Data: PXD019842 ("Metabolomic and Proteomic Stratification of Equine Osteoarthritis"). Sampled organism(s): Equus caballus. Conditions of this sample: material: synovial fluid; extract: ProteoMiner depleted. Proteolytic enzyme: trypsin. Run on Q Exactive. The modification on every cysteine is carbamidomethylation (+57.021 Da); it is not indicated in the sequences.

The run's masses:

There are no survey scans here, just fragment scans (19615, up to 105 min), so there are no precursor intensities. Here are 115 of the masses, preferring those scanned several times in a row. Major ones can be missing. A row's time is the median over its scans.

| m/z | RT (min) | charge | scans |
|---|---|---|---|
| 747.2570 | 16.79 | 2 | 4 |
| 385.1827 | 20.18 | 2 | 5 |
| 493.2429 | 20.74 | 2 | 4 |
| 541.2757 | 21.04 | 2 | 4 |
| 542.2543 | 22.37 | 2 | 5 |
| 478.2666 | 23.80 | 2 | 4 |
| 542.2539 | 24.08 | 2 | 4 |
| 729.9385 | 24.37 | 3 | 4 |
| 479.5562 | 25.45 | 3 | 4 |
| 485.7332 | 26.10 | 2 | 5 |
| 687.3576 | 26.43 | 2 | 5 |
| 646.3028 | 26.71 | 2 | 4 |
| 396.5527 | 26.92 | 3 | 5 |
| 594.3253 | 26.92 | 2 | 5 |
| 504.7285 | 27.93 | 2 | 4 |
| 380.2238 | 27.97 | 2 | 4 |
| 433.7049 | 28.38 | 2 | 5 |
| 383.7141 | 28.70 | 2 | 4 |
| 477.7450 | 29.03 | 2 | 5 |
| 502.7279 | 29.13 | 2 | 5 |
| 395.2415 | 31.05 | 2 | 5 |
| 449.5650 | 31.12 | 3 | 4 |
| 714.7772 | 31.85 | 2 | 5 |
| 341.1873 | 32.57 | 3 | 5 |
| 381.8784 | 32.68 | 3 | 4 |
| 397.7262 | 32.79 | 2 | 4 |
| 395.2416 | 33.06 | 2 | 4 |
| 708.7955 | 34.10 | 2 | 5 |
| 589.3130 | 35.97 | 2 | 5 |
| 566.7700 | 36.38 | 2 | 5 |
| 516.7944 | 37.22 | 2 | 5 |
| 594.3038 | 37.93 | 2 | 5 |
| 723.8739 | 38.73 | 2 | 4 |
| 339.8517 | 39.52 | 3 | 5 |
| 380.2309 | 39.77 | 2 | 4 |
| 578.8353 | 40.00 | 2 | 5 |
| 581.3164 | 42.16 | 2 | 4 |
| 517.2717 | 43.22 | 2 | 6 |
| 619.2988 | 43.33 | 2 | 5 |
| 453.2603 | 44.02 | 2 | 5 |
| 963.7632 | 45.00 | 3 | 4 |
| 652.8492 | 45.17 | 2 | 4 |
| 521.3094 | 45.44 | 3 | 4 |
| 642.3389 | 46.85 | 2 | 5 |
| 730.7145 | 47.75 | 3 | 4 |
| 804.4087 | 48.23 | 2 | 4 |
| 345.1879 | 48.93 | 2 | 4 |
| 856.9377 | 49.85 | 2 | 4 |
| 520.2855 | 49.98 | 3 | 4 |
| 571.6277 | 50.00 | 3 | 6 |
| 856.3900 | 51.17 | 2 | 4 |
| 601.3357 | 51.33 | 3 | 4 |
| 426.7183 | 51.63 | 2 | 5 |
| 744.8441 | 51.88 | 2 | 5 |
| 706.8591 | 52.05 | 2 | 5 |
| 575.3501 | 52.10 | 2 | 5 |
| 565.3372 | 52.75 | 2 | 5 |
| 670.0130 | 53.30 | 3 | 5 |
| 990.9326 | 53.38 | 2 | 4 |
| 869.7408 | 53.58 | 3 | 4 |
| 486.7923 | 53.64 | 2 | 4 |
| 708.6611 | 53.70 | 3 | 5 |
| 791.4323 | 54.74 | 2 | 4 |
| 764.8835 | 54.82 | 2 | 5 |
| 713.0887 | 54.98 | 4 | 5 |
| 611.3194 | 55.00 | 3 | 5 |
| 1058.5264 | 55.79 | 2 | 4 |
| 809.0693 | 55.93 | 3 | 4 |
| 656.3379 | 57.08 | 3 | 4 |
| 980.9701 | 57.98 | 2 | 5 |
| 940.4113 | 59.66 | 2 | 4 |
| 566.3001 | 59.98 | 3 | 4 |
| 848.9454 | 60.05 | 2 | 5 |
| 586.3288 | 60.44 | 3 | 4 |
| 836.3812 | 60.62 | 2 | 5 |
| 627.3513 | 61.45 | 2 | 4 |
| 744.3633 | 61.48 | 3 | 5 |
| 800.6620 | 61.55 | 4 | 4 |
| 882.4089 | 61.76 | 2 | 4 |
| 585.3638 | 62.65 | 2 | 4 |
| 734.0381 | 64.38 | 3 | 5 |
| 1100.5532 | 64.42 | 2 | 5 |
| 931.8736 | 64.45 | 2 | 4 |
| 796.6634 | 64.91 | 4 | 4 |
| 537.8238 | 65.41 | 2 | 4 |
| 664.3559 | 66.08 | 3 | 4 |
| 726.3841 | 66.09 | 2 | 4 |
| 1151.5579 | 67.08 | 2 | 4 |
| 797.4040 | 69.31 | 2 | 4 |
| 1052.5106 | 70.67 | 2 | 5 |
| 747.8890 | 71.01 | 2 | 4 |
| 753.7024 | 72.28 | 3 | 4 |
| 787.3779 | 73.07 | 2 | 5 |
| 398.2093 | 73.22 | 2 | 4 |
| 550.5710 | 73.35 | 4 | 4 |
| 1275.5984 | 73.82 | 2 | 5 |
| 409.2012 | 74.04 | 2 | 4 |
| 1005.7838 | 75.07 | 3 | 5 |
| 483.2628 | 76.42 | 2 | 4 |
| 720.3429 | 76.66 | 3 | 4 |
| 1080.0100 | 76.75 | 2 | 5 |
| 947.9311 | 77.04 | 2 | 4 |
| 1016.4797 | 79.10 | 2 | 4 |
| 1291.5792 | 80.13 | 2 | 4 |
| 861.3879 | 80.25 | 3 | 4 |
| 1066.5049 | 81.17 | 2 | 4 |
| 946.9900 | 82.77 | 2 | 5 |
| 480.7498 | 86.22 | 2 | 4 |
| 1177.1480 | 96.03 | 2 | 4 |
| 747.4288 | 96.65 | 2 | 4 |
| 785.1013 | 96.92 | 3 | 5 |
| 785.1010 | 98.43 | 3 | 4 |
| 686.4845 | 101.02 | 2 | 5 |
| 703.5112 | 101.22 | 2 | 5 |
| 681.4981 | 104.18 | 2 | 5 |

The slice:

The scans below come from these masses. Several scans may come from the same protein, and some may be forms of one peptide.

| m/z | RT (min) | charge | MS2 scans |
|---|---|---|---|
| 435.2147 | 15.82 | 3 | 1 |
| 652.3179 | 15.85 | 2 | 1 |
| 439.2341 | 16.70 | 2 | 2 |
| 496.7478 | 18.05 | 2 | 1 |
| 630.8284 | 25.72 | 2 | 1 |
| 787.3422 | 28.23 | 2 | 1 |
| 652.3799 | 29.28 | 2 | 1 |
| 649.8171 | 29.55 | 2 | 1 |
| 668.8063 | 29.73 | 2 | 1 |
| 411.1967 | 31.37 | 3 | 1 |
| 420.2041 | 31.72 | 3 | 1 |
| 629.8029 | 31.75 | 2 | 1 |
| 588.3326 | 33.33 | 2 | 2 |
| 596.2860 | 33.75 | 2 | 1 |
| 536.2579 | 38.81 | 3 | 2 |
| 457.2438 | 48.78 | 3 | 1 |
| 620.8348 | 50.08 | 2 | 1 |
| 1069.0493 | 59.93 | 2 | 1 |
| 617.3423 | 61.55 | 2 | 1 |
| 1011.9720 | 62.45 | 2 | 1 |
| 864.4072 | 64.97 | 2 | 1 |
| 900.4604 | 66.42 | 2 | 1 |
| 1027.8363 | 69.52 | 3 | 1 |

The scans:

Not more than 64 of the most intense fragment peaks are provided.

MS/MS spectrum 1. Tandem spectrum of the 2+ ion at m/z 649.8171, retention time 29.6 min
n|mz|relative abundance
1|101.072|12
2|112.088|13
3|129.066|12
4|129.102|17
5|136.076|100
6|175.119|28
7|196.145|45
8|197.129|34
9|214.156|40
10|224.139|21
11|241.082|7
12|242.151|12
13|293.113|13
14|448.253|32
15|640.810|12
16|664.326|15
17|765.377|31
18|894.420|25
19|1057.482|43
Top hit: QLYETTDTATR
ID confidence: confident, 99%
Fragment matches: a1 (101.072); imm(R-NH3) (112.088); imm(Y) (136.076); y1 (175.119); a2 (214.156); b2-H2O (224.139); b2 (242.151); internal YE (293.113); y4 (448.253); p-H2O++ (640.810); y6 (664.326); y7 (765.377); y8 (894.420); y9 (1057.482)

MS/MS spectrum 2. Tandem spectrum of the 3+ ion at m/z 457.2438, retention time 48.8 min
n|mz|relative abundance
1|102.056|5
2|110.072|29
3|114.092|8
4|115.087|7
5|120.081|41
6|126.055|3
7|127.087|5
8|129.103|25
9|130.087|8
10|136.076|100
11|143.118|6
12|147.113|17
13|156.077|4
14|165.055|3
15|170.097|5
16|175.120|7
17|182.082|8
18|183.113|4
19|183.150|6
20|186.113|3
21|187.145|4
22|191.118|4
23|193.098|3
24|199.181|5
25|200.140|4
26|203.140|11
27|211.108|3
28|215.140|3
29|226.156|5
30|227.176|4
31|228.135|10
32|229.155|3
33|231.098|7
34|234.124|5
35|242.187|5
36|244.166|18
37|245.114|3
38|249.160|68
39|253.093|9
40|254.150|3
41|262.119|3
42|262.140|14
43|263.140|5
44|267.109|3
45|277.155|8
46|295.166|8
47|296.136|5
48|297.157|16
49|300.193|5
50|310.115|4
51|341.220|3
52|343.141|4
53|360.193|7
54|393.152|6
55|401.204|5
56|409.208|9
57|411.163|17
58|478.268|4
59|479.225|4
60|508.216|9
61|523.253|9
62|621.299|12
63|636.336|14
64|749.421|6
Top hit: TGHDPIILNFDK
ID confidence: confident, 99%
Fragment matches: imm(H) (110.072); imm(F) (120.081); y1-H2O (129.103); y1-NH3 (130.087); y1 (147.113); y2-NH3 (245.114); y2 (262.140); b3 (296.136); internal GHD (310.115); internal ILN (341.220); b4-H2O (393.152); y3 (409.208); b4 (411.163); b5 (508.216); y4 (523.253); b6 (621.299); y5 (636.336); y6 (749.421)

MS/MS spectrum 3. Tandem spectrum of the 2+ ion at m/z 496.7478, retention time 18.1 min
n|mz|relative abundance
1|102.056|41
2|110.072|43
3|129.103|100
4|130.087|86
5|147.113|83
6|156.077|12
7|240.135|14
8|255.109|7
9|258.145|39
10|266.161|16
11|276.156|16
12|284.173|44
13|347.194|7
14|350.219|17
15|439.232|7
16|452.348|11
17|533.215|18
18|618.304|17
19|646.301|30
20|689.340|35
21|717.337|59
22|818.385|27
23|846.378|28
Top hit: DRCTLAEK
ID confidence: confident, 99%
Fragment matches: imm(E) (102.056); y1-H2O (129.103); y1-NH3 (130.087); y1 (147.113); b2-NH3 (255.109); y2-H2O (258.145); y2 (276.156); y3 (347.194); y7++ (439.232); b4 (533.215); a5 (618.304); b5 (646.301); a6 (689.340); b6 (717.337); a7 (818.385); b7 (846.378)

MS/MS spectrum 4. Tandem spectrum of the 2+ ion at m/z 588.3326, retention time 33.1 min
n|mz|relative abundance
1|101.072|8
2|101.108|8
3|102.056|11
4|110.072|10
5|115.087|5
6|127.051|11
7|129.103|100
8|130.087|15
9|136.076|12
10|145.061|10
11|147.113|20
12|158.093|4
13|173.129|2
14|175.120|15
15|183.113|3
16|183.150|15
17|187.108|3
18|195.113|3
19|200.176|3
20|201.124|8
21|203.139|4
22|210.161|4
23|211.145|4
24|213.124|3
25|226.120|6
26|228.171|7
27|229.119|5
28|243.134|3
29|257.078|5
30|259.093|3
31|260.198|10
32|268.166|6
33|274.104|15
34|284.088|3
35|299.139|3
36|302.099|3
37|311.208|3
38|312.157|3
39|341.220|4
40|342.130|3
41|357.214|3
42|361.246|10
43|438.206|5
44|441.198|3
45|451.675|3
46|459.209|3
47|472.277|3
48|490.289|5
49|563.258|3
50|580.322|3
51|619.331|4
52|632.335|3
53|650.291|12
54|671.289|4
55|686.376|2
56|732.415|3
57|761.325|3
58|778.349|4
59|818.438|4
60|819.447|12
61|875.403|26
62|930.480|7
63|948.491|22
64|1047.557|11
Top hit: KVESLEETLK
ID confidence: confident, 99%
Fragment matches: a1 (101.108); imm(E) (102.056); y1-H2O (129.103); y1-NH3 (130.087); y1 (147.113); a2 (200.176); b2-H2O (210.161); b2-NH3 (211.145); b2 (228.171); y2 (260.198); b3 (357.214); y3 (361.246); internal ESLE (459.209); y4-H2O (472.277); y4 (490.289); y5 (619.331); b6 (686.376); y6 (732.415); y7 (819.447); y8-H2O (930.480); y8 (948.491); y9 (1047.557)

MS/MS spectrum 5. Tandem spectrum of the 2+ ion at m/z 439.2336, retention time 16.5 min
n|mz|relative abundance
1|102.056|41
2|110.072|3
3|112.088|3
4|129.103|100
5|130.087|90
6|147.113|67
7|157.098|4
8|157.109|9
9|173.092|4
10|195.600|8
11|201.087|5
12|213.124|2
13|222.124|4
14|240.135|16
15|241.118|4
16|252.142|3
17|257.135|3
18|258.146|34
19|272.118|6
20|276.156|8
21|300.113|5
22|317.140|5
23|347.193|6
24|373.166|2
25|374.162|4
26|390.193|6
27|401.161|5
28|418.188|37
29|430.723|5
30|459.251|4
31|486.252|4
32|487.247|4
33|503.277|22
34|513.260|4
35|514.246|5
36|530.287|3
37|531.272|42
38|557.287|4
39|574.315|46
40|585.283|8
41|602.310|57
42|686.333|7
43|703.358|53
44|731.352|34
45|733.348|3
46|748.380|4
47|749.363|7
Compared with scan 3, the neutral mass is about 115.03 Da lighter. Shared peaks include that scan's y1, y2 and y3. Shifted by that mass: that scan's b4 to 418.188 (b3 here), b5 to 531.272 (b4 here), b6 to 602.310 (b5 here), b7 to 731.352 (b6 here).
Top hit: RCTLAEK
ID confidence: confident, 98%
Fragment matches: imm(E) (102.056); imm(R-NH3) (112.088); y1-H2O (129.103); y1-NH3 (130.087); y1 (147.113); internal AE-CO (173.092); internal AE (201.087); b4-H2O++ (257.135); y2-H2O (258.146); y2 (276.156); b2-NH3 (300.113); b2 (317.140); y3 (347.193); a3 (390.193); b3-NH3 (401.161); b3 (418.188); p-NH3++ (430.723); a4 (503.277); b4-H2O (513.260); b4-NH3 (514.246); b4 (531.272); a5 (574.315); b5-NH3 (585.283); b5 (602.310); a6 (703.358); b6 (731.352)

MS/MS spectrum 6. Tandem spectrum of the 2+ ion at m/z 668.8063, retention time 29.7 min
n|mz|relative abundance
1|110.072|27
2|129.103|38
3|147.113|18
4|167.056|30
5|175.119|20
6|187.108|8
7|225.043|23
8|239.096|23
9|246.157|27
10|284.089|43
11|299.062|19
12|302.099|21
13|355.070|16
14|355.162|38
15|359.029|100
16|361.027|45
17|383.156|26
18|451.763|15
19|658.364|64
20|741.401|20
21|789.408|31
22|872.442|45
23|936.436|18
Top hit: EGDVM[Oxidation]MGQQVAR
ID confidence: fairly confident, 95%
Fragment matches: y1 (175.119); y2 (246.157); b3-H2O (284.089); b3 (302.099); b4-H2O (383.156); y6 (658.364); y7 (789.408); y8-CH4SO (872.442); y8 (936.436)

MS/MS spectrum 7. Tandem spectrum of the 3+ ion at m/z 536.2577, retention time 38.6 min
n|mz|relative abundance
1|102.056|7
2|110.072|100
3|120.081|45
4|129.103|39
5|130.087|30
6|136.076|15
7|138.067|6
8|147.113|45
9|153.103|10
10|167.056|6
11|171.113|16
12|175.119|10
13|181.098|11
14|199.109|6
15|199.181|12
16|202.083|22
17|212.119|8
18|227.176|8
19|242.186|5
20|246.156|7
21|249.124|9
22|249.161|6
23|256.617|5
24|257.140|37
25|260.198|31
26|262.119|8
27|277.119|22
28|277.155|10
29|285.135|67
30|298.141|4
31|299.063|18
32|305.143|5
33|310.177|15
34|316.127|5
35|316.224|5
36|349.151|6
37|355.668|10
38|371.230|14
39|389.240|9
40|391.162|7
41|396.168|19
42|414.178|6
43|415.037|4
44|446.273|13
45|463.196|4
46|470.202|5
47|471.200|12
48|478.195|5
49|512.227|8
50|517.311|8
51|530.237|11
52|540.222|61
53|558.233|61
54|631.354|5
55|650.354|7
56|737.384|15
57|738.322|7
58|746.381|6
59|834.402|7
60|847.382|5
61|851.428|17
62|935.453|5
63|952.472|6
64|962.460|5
Top hit: HFEGSPTNSNFELK
ID confidence: confident, 99%
Fragment matches: imm(E) (102.056); imm(H) (110.072); imm(F) (120.081); y1-H2O (129.103); y1-NH3 (130.087); y1 (147.113); internal PT-CO (171.113); internal PT-H2O (181.098); internal PT (199.109); internal NS (202.083); y2-H2O (242.186); internal FE-CO (249.124); a2 (257.140); y2 (260.198); internal NF (262.119); internal FE (277.119); b2 (285.135); internal NSN (316.127); internal SNF (349.151); y3-H2O (371.230); y3 (389.240); internal NFE (391.162); b3-H2O (396.168); b3 (414.178); internal NSNF (463.196); b9-H2O++ (470.202); b4 (471.200); internal SNFE (478.195); a5 (530.237); b5-H2O (540.222); b5 (558.233); y5 (650.354); y6 (737.384); b7-H2O (738.322); y7-NH3 (834.402); y7 (851.428); y8-NH3 (935.453); y8 (952.472)

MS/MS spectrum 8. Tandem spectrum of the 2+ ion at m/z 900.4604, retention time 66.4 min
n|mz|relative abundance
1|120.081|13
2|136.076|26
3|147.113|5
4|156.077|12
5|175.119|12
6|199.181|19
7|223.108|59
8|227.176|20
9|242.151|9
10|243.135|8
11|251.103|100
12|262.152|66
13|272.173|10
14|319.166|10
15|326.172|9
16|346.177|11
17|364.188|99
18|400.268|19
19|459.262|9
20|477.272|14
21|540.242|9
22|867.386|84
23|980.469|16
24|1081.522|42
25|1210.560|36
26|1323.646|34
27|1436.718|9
Top hit: SYLILETLPTEYDSR
ID confidence: confident, 99%
Fragment matches: imm(Y) (136.076); y1 (175.119); internal LI-CO (199.181); a2 (223.108); internal LI (227.176); internal LE (243.135); b2 (251.103); y2 (262.152); b3-H2O (346.177); b3 (364.188); b4-H2O (459.262); b4 (477.272); y4 (540.242); y7 (867.386); y8 (980.469); y9 (1081.522); y10 (1210.560); y11 (1323.646); y12 (1436.718)

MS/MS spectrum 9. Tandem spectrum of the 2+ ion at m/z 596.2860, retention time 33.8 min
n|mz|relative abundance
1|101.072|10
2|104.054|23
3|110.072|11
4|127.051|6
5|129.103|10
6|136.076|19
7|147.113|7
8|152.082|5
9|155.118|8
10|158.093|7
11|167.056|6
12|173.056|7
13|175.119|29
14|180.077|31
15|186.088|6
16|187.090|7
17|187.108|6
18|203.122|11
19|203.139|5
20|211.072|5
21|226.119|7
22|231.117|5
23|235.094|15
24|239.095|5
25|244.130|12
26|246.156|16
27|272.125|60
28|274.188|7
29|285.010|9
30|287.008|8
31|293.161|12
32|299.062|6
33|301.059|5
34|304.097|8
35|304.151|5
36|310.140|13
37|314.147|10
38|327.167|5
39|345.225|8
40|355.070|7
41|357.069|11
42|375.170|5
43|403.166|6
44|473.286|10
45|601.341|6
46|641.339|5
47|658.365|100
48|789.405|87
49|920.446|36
Relative to scan 6, this peptide measures about 145.04 Da lighter. Recurring here: scan 6's y1, y2, y6 and y7.
Top hit: GDVMMGQQVAR
ID confidence: confident, 99%
Fragment matches: imm(Q) (101.072); imm(M) (104.054); y1-NH3 (158.093); b2 (173.056); y1 (175.119); internal GQ (186.088); internal VM-CO (203.122); internal VM (231.117); a3 (244.130); y2 (246.156); b3 (272.125); internal GQQ (314.147); y3 (345.225); a4 (375.170); b4 (403.166); y4 (473.286); y5 (601.341); y6-NH3 (641.339); y6 (658.365); y7 (789.405); y8 (920.446)

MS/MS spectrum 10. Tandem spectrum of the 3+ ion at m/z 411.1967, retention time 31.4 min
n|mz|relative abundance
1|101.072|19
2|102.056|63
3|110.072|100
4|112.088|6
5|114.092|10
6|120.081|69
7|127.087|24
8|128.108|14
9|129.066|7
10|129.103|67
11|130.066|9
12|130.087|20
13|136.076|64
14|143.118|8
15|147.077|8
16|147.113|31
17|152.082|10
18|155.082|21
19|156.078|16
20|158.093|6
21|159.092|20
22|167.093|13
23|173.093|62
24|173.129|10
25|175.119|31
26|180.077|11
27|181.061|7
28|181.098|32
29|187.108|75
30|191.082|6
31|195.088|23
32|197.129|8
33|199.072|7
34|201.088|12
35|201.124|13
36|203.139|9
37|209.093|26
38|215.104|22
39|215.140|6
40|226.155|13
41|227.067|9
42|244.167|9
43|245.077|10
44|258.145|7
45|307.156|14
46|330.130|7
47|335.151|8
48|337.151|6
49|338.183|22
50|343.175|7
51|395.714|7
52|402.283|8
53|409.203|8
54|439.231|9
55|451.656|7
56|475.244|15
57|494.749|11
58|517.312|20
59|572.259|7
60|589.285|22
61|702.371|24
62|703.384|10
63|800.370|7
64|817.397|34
Top hit: AEDVDLNHYR
ID confidence: confident, 99%
Fragment matches: imm(E) (102.056); imm(H) (110.072); imm(R-NH3) (112.088); imm(Y) (136.076); y1-NH3 (158.093); a2 (173.093); y1 (175.119); b2 (201.088); internal DVD (330.130); y2 (338.183); y5-NH3++ (343.175); y6++ (409.203); y3 (475.244); y4-NH3 (572.259); y4 (589.285); y5 (702.371); y6-NH3 (800.370); y6 (817.397)

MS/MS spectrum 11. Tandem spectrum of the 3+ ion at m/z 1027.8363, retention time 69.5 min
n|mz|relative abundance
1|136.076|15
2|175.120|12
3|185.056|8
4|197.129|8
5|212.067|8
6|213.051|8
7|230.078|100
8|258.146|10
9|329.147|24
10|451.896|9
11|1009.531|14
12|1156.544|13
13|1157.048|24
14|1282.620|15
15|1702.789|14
Top hit: DNVAGVTLPVFEHYQEGTDSYELTGLAR
ID confidence: fairly confident, 90%
Fragment matches: imm(Y) (136.076); y1 (175.120); internal PV (197.129); b2-H2O (212.067); b2-NH3 (213.051); b2 (230.078); internal GVT (258.146); b3 (329.147); y9 (1009.531); y20++ (1156.544); y20++ 13C (1157.048); y12 (1282.620); y15 (1702.789)

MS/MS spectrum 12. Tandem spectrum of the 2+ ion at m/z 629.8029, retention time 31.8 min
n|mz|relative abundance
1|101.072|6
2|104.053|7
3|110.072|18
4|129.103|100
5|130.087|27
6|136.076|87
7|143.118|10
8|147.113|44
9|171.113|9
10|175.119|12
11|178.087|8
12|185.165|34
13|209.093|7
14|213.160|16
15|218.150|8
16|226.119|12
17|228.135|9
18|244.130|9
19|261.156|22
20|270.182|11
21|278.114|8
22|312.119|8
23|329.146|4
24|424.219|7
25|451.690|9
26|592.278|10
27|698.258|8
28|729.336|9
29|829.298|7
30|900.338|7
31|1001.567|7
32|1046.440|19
Top hit: VLGMEHNEMAK
ID confidence: confident, 99%
Fragment matches: imm(M) (104.053); imm(H) (110.072); y1-H2O (129.103); y1-NH3 (130.087); y1 (147.113); a2 (185.165); b2 (213.160); y2 (218.150); b3 (270.182); y5 (592.278); y6 (729.336); y9 (1046.440)

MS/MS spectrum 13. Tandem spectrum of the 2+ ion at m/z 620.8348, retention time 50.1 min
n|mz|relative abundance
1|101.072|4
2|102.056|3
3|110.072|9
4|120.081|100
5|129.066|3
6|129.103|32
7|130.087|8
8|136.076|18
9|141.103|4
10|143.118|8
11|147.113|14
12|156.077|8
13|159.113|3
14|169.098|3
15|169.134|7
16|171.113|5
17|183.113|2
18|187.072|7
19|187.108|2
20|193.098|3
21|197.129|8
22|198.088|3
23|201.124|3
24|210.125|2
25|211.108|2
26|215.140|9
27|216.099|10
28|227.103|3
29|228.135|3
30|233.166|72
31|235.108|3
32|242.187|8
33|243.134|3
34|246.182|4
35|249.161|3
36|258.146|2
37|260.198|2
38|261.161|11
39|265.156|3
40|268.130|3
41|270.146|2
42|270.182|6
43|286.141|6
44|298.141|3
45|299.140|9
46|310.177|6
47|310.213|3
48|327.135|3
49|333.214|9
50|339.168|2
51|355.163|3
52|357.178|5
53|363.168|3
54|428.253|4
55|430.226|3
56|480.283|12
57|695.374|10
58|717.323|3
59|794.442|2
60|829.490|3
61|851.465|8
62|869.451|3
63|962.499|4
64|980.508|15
Top hit: FIEGVSQFSVK
ID confidence: confident, 99%
Fragment matches: imm(Q) (101.072); imm(E) (102.056); imm(F) (120.081); y1-H2O (129.103); y1-NH3 (130.087); y1 (147.113); internal VS-CO (159.113); internal VS-H2O (169.098); internal EG (187.072); internal VS (187.108); internal SQ-H2O (198.088); internal IE-CO (215.140); internal SQ (216.099); a2 (233.166); internal FS (235.108); internal IE (243.134); y2 (246.182); b2 (261.161); internal EGV-H2O (268.130); internal EGV (286.141); y3 (333.214); internal SQF (363.168); y4 (480.283); y6 (695.374); y7 (794.442); y8 (851.465); y9-H2O (962.499); y9 (980.508)

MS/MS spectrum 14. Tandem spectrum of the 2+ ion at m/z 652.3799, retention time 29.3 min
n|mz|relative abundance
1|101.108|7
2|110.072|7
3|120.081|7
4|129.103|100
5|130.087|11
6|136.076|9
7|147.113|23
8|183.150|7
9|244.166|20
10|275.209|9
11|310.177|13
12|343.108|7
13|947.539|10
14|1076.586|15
Compared with scan 4, this peptide measures about 128.09 Da heavier. The peaks in common include that scan's y1. Shifted by that mass: that scan's y7 to 947.539 (y8 here), y8 to 1076.586 (y9 here).
Top hit: KVESLEETLKK
ID confidence: fairly confident, 90%
Fragment matches: a1 (101.108); y1-H2O (129.103); y1-NH3 (130.087); y1 (147.113); y2 (275.209); y8 (947.539); y9 (1076.586)

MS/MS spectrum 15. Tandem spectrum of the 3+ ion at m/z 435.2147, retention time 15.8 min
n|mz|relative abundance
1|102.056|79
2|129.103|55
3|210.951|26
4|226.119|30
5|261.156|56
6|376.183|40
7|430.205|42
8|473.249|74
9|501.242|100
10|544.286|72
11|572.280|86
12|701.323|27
Top hit: RESGAAEQVDNK
ID confidence: confident, 99%
Fragment matches: imm(E) (102.056); y1-H2O (129.103); y2 (261.156); y3 (376.183); b4 (430.205); a5 (473.249); b5 (501.242); a6 (544.286); b6 (572.280); b7 (701.323)

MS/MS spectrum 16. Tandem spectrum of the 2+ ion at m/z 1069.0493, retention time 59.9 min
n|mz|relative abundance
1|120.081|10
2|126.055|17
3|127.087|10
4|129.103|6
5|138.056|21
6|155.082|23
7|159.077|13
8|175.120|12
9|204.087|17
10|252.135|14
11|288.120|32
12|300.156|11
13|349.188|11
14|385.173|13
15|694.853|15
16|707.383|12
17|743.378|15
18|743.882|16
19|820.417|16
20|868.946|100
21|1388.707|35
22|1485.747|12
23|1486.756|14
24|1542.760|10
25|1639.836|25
Top hit: TGELPPGPPPENMIYQQLR
ID confidence: confident, 99%
Fragment matches: internal PG-CO (127.087); internal PG (155.082); b2 (159.077); y1 (175.120); internal PPG (252.135); b3 (288.120); internal GEL (300.156); internal PPGP (349.188); y11++ (694.853); y5 (707.383); y12++ (743.378); y12++ 13C (743.882); y14++ (820.417); y15++ (868.946); y11 (1388.707); y12 (1485.747); y12 13C (1486.756); y13 (1542.760); y14 (1639.836)

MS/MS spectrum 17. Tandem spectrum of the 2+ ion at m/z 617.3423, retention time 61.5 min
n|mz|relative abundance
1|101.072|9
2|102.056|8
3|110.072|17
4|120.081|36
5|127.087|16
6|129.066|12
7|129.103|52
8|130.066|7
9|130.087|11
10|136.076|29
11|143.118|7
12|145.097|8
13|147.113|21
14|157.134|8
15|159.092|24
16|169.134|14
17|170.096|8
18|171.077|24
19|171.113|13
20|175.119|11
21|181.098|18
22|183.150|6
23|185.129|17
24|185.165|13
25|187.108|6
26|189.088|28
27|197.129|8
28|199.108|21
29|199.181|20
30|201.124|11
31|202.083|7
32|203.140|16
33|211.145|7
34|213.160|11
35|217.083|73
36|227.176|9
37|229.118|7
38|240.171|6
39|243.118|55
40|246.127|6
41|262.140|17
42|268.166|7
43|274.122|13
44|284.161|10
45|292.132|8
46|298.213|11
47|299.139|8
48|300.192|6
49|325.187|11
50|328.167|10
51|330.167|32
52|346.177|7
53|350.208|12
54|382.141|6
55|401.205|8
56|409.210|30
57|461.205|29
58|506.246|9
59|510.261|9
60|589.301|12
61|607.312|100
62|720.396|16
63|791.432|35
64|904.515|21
Top hit: TDIIALPTFDK
ID confidence: confident, 99%
Fragment matches: imm(F) (120.081); y1-H2O (129.103); y1-NH3 (130.087); y1 (147.113); a2 (189.088); b2 (217.083); y2 (262.140); internal IIA (298.213); internal PTF-H2O (328.167); b3 (330.167); internal PTF (346.177); y3 (409.210); internal PTFD (461.205); y4 (510.261); y5-H2O (589.301); y5 (607.312); y6 (720.396); y7 (791.432); y8 (904.515)

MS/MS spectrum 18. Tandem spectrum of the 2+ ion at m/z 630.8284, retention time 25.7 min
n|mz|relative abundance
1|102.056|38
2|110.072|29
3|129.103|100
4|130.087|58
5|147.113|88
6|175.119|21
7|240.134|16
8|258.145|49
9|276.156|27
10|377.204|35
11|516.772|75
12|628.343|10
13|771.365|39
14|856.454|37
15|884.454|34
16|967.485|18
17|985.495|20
Top hit: no confident match

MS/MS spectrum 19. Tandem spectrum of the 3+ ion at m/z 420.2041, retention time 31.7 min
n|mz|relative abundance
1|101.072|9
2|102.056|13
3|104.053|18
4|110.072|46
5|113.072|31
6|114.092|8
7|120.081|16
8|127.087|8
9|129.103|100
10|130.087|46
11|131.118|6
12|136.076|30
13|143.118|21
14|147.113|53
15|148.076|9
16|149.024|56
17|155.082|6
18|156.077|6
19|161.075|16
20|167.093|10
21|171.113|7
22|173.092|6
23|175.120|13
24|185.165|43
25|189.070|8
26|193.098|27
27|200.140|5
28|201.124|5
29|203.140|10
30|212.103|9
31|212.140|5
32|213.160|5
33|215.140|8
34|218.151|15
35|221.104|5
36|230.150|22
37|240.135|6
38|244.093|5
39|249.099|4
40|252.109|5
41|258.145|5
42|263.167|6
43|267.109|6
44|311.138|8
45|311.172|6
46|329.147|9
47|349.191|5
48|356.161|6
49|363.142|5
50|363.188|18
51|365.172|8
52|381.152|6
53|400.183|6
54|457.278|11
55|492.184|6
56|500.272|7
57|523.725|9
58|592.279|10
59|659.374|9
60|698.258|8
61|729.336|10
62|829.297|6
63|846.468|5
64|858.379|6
The same neutral mass as scan 12, at another charge and at about the same time. Recurring here: scan 12's b2, y1, y2, y5 and y6.
Top hit: VLGMEHNEMAK
ID confidence: confident, 99%
Fragment matches: imm(E) (102.056); imm(M) (104.053); imm(H) (110.072); y1-H2O (129.103); y1-NH3 (130.087); y1 (147.113); a2 (185.165); y2-H2O (200.140); y2-NH3 (201.124); b2 (213.160); y2 (218.151); y3 (349.191); internal EHN-H2O (363.142); y6++ (365.172); internal EHN (381.152); y9++ (523.725); y5 (592.279); y6 (729.336); y7 (858.379)

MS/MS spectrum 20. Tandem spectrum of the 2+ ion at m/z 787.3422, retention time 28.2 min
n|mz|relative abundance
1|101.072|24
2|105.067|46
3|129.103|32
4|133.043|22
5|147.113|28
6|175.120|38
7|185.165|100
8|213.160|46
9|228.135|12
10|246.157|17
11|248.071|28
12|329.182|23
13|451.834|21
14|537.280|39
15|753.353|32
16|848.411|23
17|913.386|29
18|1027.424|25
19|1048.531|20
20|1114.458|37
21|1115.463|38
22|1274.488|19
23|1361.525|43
Top hit: LVSCSNCTDYQAR
ID confidence: confident, 99%
Fragment matches: imm(Q) (101.072); imm(C(cam)) (133.043); y1 (175.120); a2 (185.165); b2 (213.160); y2 (246.157); internal SC (248.071); y4 (537.280); y6 (753.353); y7 (913.386); y8 (1027.424); y9 (1114.458); y9 13C (1115.463); y10 (1274.488); y11 (1361.525)

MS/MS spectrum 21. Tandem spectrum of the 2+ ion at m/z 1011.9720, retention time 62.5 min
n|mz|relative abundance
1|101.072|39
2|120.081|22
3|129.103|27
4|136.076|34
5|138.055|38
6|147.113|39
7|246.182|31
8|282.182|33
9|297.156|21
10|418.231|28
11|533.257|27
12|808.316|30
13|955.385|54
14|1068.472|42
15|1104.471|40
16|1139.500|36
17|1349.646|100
Top hit: VGQGCATPLALFCDDGDVK
ID confidence: confident, 99%
Fragment matches: imm(Q) (101.072); imm(F) (120.081); a2 (129.103); y1 (147.113); y2 (246.182); internal PLA (282.182); y4 (418.231); y5 (533.257); y7 (808.316); y8 (955.385); y9 (1068.472); y10 (1139.500); y12 (1349.646)

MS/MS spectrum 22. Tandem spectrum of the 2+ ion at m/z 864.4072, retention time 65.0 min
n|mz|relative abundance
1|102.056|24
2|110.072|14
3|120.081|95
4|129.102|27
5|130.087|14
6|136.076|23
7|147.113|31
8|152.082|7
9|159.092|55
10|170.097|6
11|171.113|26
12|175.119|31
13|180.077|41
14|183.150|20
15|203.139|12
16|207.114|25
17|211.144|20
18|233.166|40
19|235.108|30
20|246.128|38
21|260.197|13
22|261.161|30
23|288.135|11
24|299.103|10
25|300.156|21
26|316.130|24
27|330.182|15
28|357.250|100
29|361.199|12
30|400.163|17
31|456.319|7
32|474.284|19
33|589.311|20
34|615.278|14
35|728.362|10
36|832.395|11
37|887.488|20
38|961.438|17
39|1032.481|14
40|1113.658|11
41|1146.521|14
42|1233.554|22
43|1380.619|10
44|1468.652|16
Top hit: IFSFSNAEQDDLWR
ID confidence: confident, 99%
Fragment matches: imm(E) (102.056); imm(F) (120.081); imm(W) (159.092); y1 (175.119); a2 (233.166); b2 (261.161); b3-H2O (330.182); y2 (361.199); y3 (474.284); y4 (589.311); y6 (832.395); y7 (961.438); y8 (1032.481); y9 (1146.521); y10 (1233.554); y11 (1380.619)

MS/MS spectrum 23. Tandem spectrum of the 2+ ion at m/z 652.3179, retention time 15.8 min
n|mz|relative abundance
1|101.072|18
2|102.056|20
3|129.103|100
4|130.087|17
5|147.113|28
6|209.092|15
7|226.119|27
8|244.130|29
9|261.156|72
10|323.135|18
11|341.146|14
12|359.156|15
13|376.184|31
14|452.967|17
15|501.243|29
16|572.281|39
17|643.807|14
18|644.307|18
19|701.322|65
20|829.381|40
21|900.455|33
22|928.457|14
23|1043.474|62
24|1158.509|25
Same neutral mass as scan 15, at another charge and at about the same time. Shared peaks include scan 15's b5, b6, b7, y2 and y3.
Top hit: RESGAAEQVDNK
ID confidence: confident, 99%
Fragment matches: imm(Q) (101.072); imm(E) (102.056); y1-H2O (129.103); y1-NH3 (130.087); y1 (147.113); y2-NH3 (244.130); y2 (261.156); y3-NH3 (359.156); y3 (376.184); b5 (501.243); b6 (572.281); p-NH3++ (643.807); p-NH3++ 13C (644.307); b7 (701.322); b8 (829.381); a9 (900.455); b9 (928.457); b10 (1043.474)

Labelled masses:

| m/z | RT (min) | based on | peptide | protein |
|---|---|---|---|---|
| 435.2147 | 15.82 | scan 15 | RESGAAEQVDNK | ANKFY1 |
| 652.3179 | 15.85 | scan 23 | RESGAAEQVDNK | ANKFY1 |
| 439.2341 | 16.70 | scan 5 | RCTLAEK | CFL1 |
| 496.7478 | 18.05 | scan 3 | DRCTLAEK | CFL1 |
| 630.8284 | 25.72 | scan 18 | unknown | - |
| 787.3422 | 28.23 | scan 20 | LVSCSNCTDYQAR | SARS1 |
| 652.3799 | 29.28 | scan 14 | KVESLEETLKK | PTGR1 |
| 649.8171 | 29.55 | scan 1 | QLYETTDTATR | XPO7 |
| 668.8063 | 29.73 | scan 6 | EGDVM[Oxidation]MGQQVAR | PTGR1 |
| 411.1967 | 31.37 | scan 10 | AEDVDLNHYR | PPP1R7 |
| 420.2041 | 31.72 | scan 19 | VLGMEHNEMAK | PGD |
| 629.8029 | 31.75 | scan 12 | VLGMEHNEMAK | PGD |
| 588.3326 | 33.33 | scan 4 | KVESLEETLK | PTGR1 |
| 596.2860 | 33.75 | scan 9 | GDVMMGQQVAR | PTGR1 |
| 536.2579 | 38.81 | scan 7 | HFEGSPTNSNFELK | PTGR1 |
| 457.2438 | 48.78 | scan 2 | TGHDPIILNFDK | PrdX deacylase domain-containing protein 1 (F6VJ01) |
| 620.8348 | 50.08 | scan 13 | FIEGVSQFSVK | DNAAF10 |
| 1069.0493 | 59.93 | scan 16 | TGELPPGPPPENMIYQQLR | PTGR1 |
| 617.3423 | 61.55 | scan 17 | TDIIALPTFDK | LVRN |
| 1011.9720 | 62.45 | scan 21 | VGQGCATPLALFCDDGDVK | PrdX deacylase domain-containing protein 1 (F6VJ01) |
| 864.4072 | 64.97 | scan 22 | IFSFSNAEQDDLWR | LVRN |
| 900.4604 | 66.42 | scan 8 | SYLILETLPTEYDSR | PSMC3 |
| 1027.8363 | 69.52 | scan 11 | DNVAGVTLPVFEHYQEGTDSYELTGLAR | ATP6V1D |

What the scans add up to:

- Scans 2 and 21: 2 peptides of PrdX deacylase domain-containing protein 1 (LOC100052533, F6VJ01). These scans cover residues 101-119 and 159-170 of its 172 residues.
- Scans 3 and 5: 2 peptides of Cofilin 1 (CFL1, F7DXG8). These scans cover residues 175-182 of its 196 residues.
- Scans 4, 6, 7, 9, 14 and 16: 6 peptides of Prostaglandin reductase 1 (PTGR1, A0A9L0S2F1). These scans cover residues 12-25, 59-70, 195-205 and 248-266 of its 329 residues.
- Scans 17 and 22: 2 peptides of Aminopeptidase (LVRN, F6X9V1). These scans cover residues 369-379 and 534-547 of its 992 residues.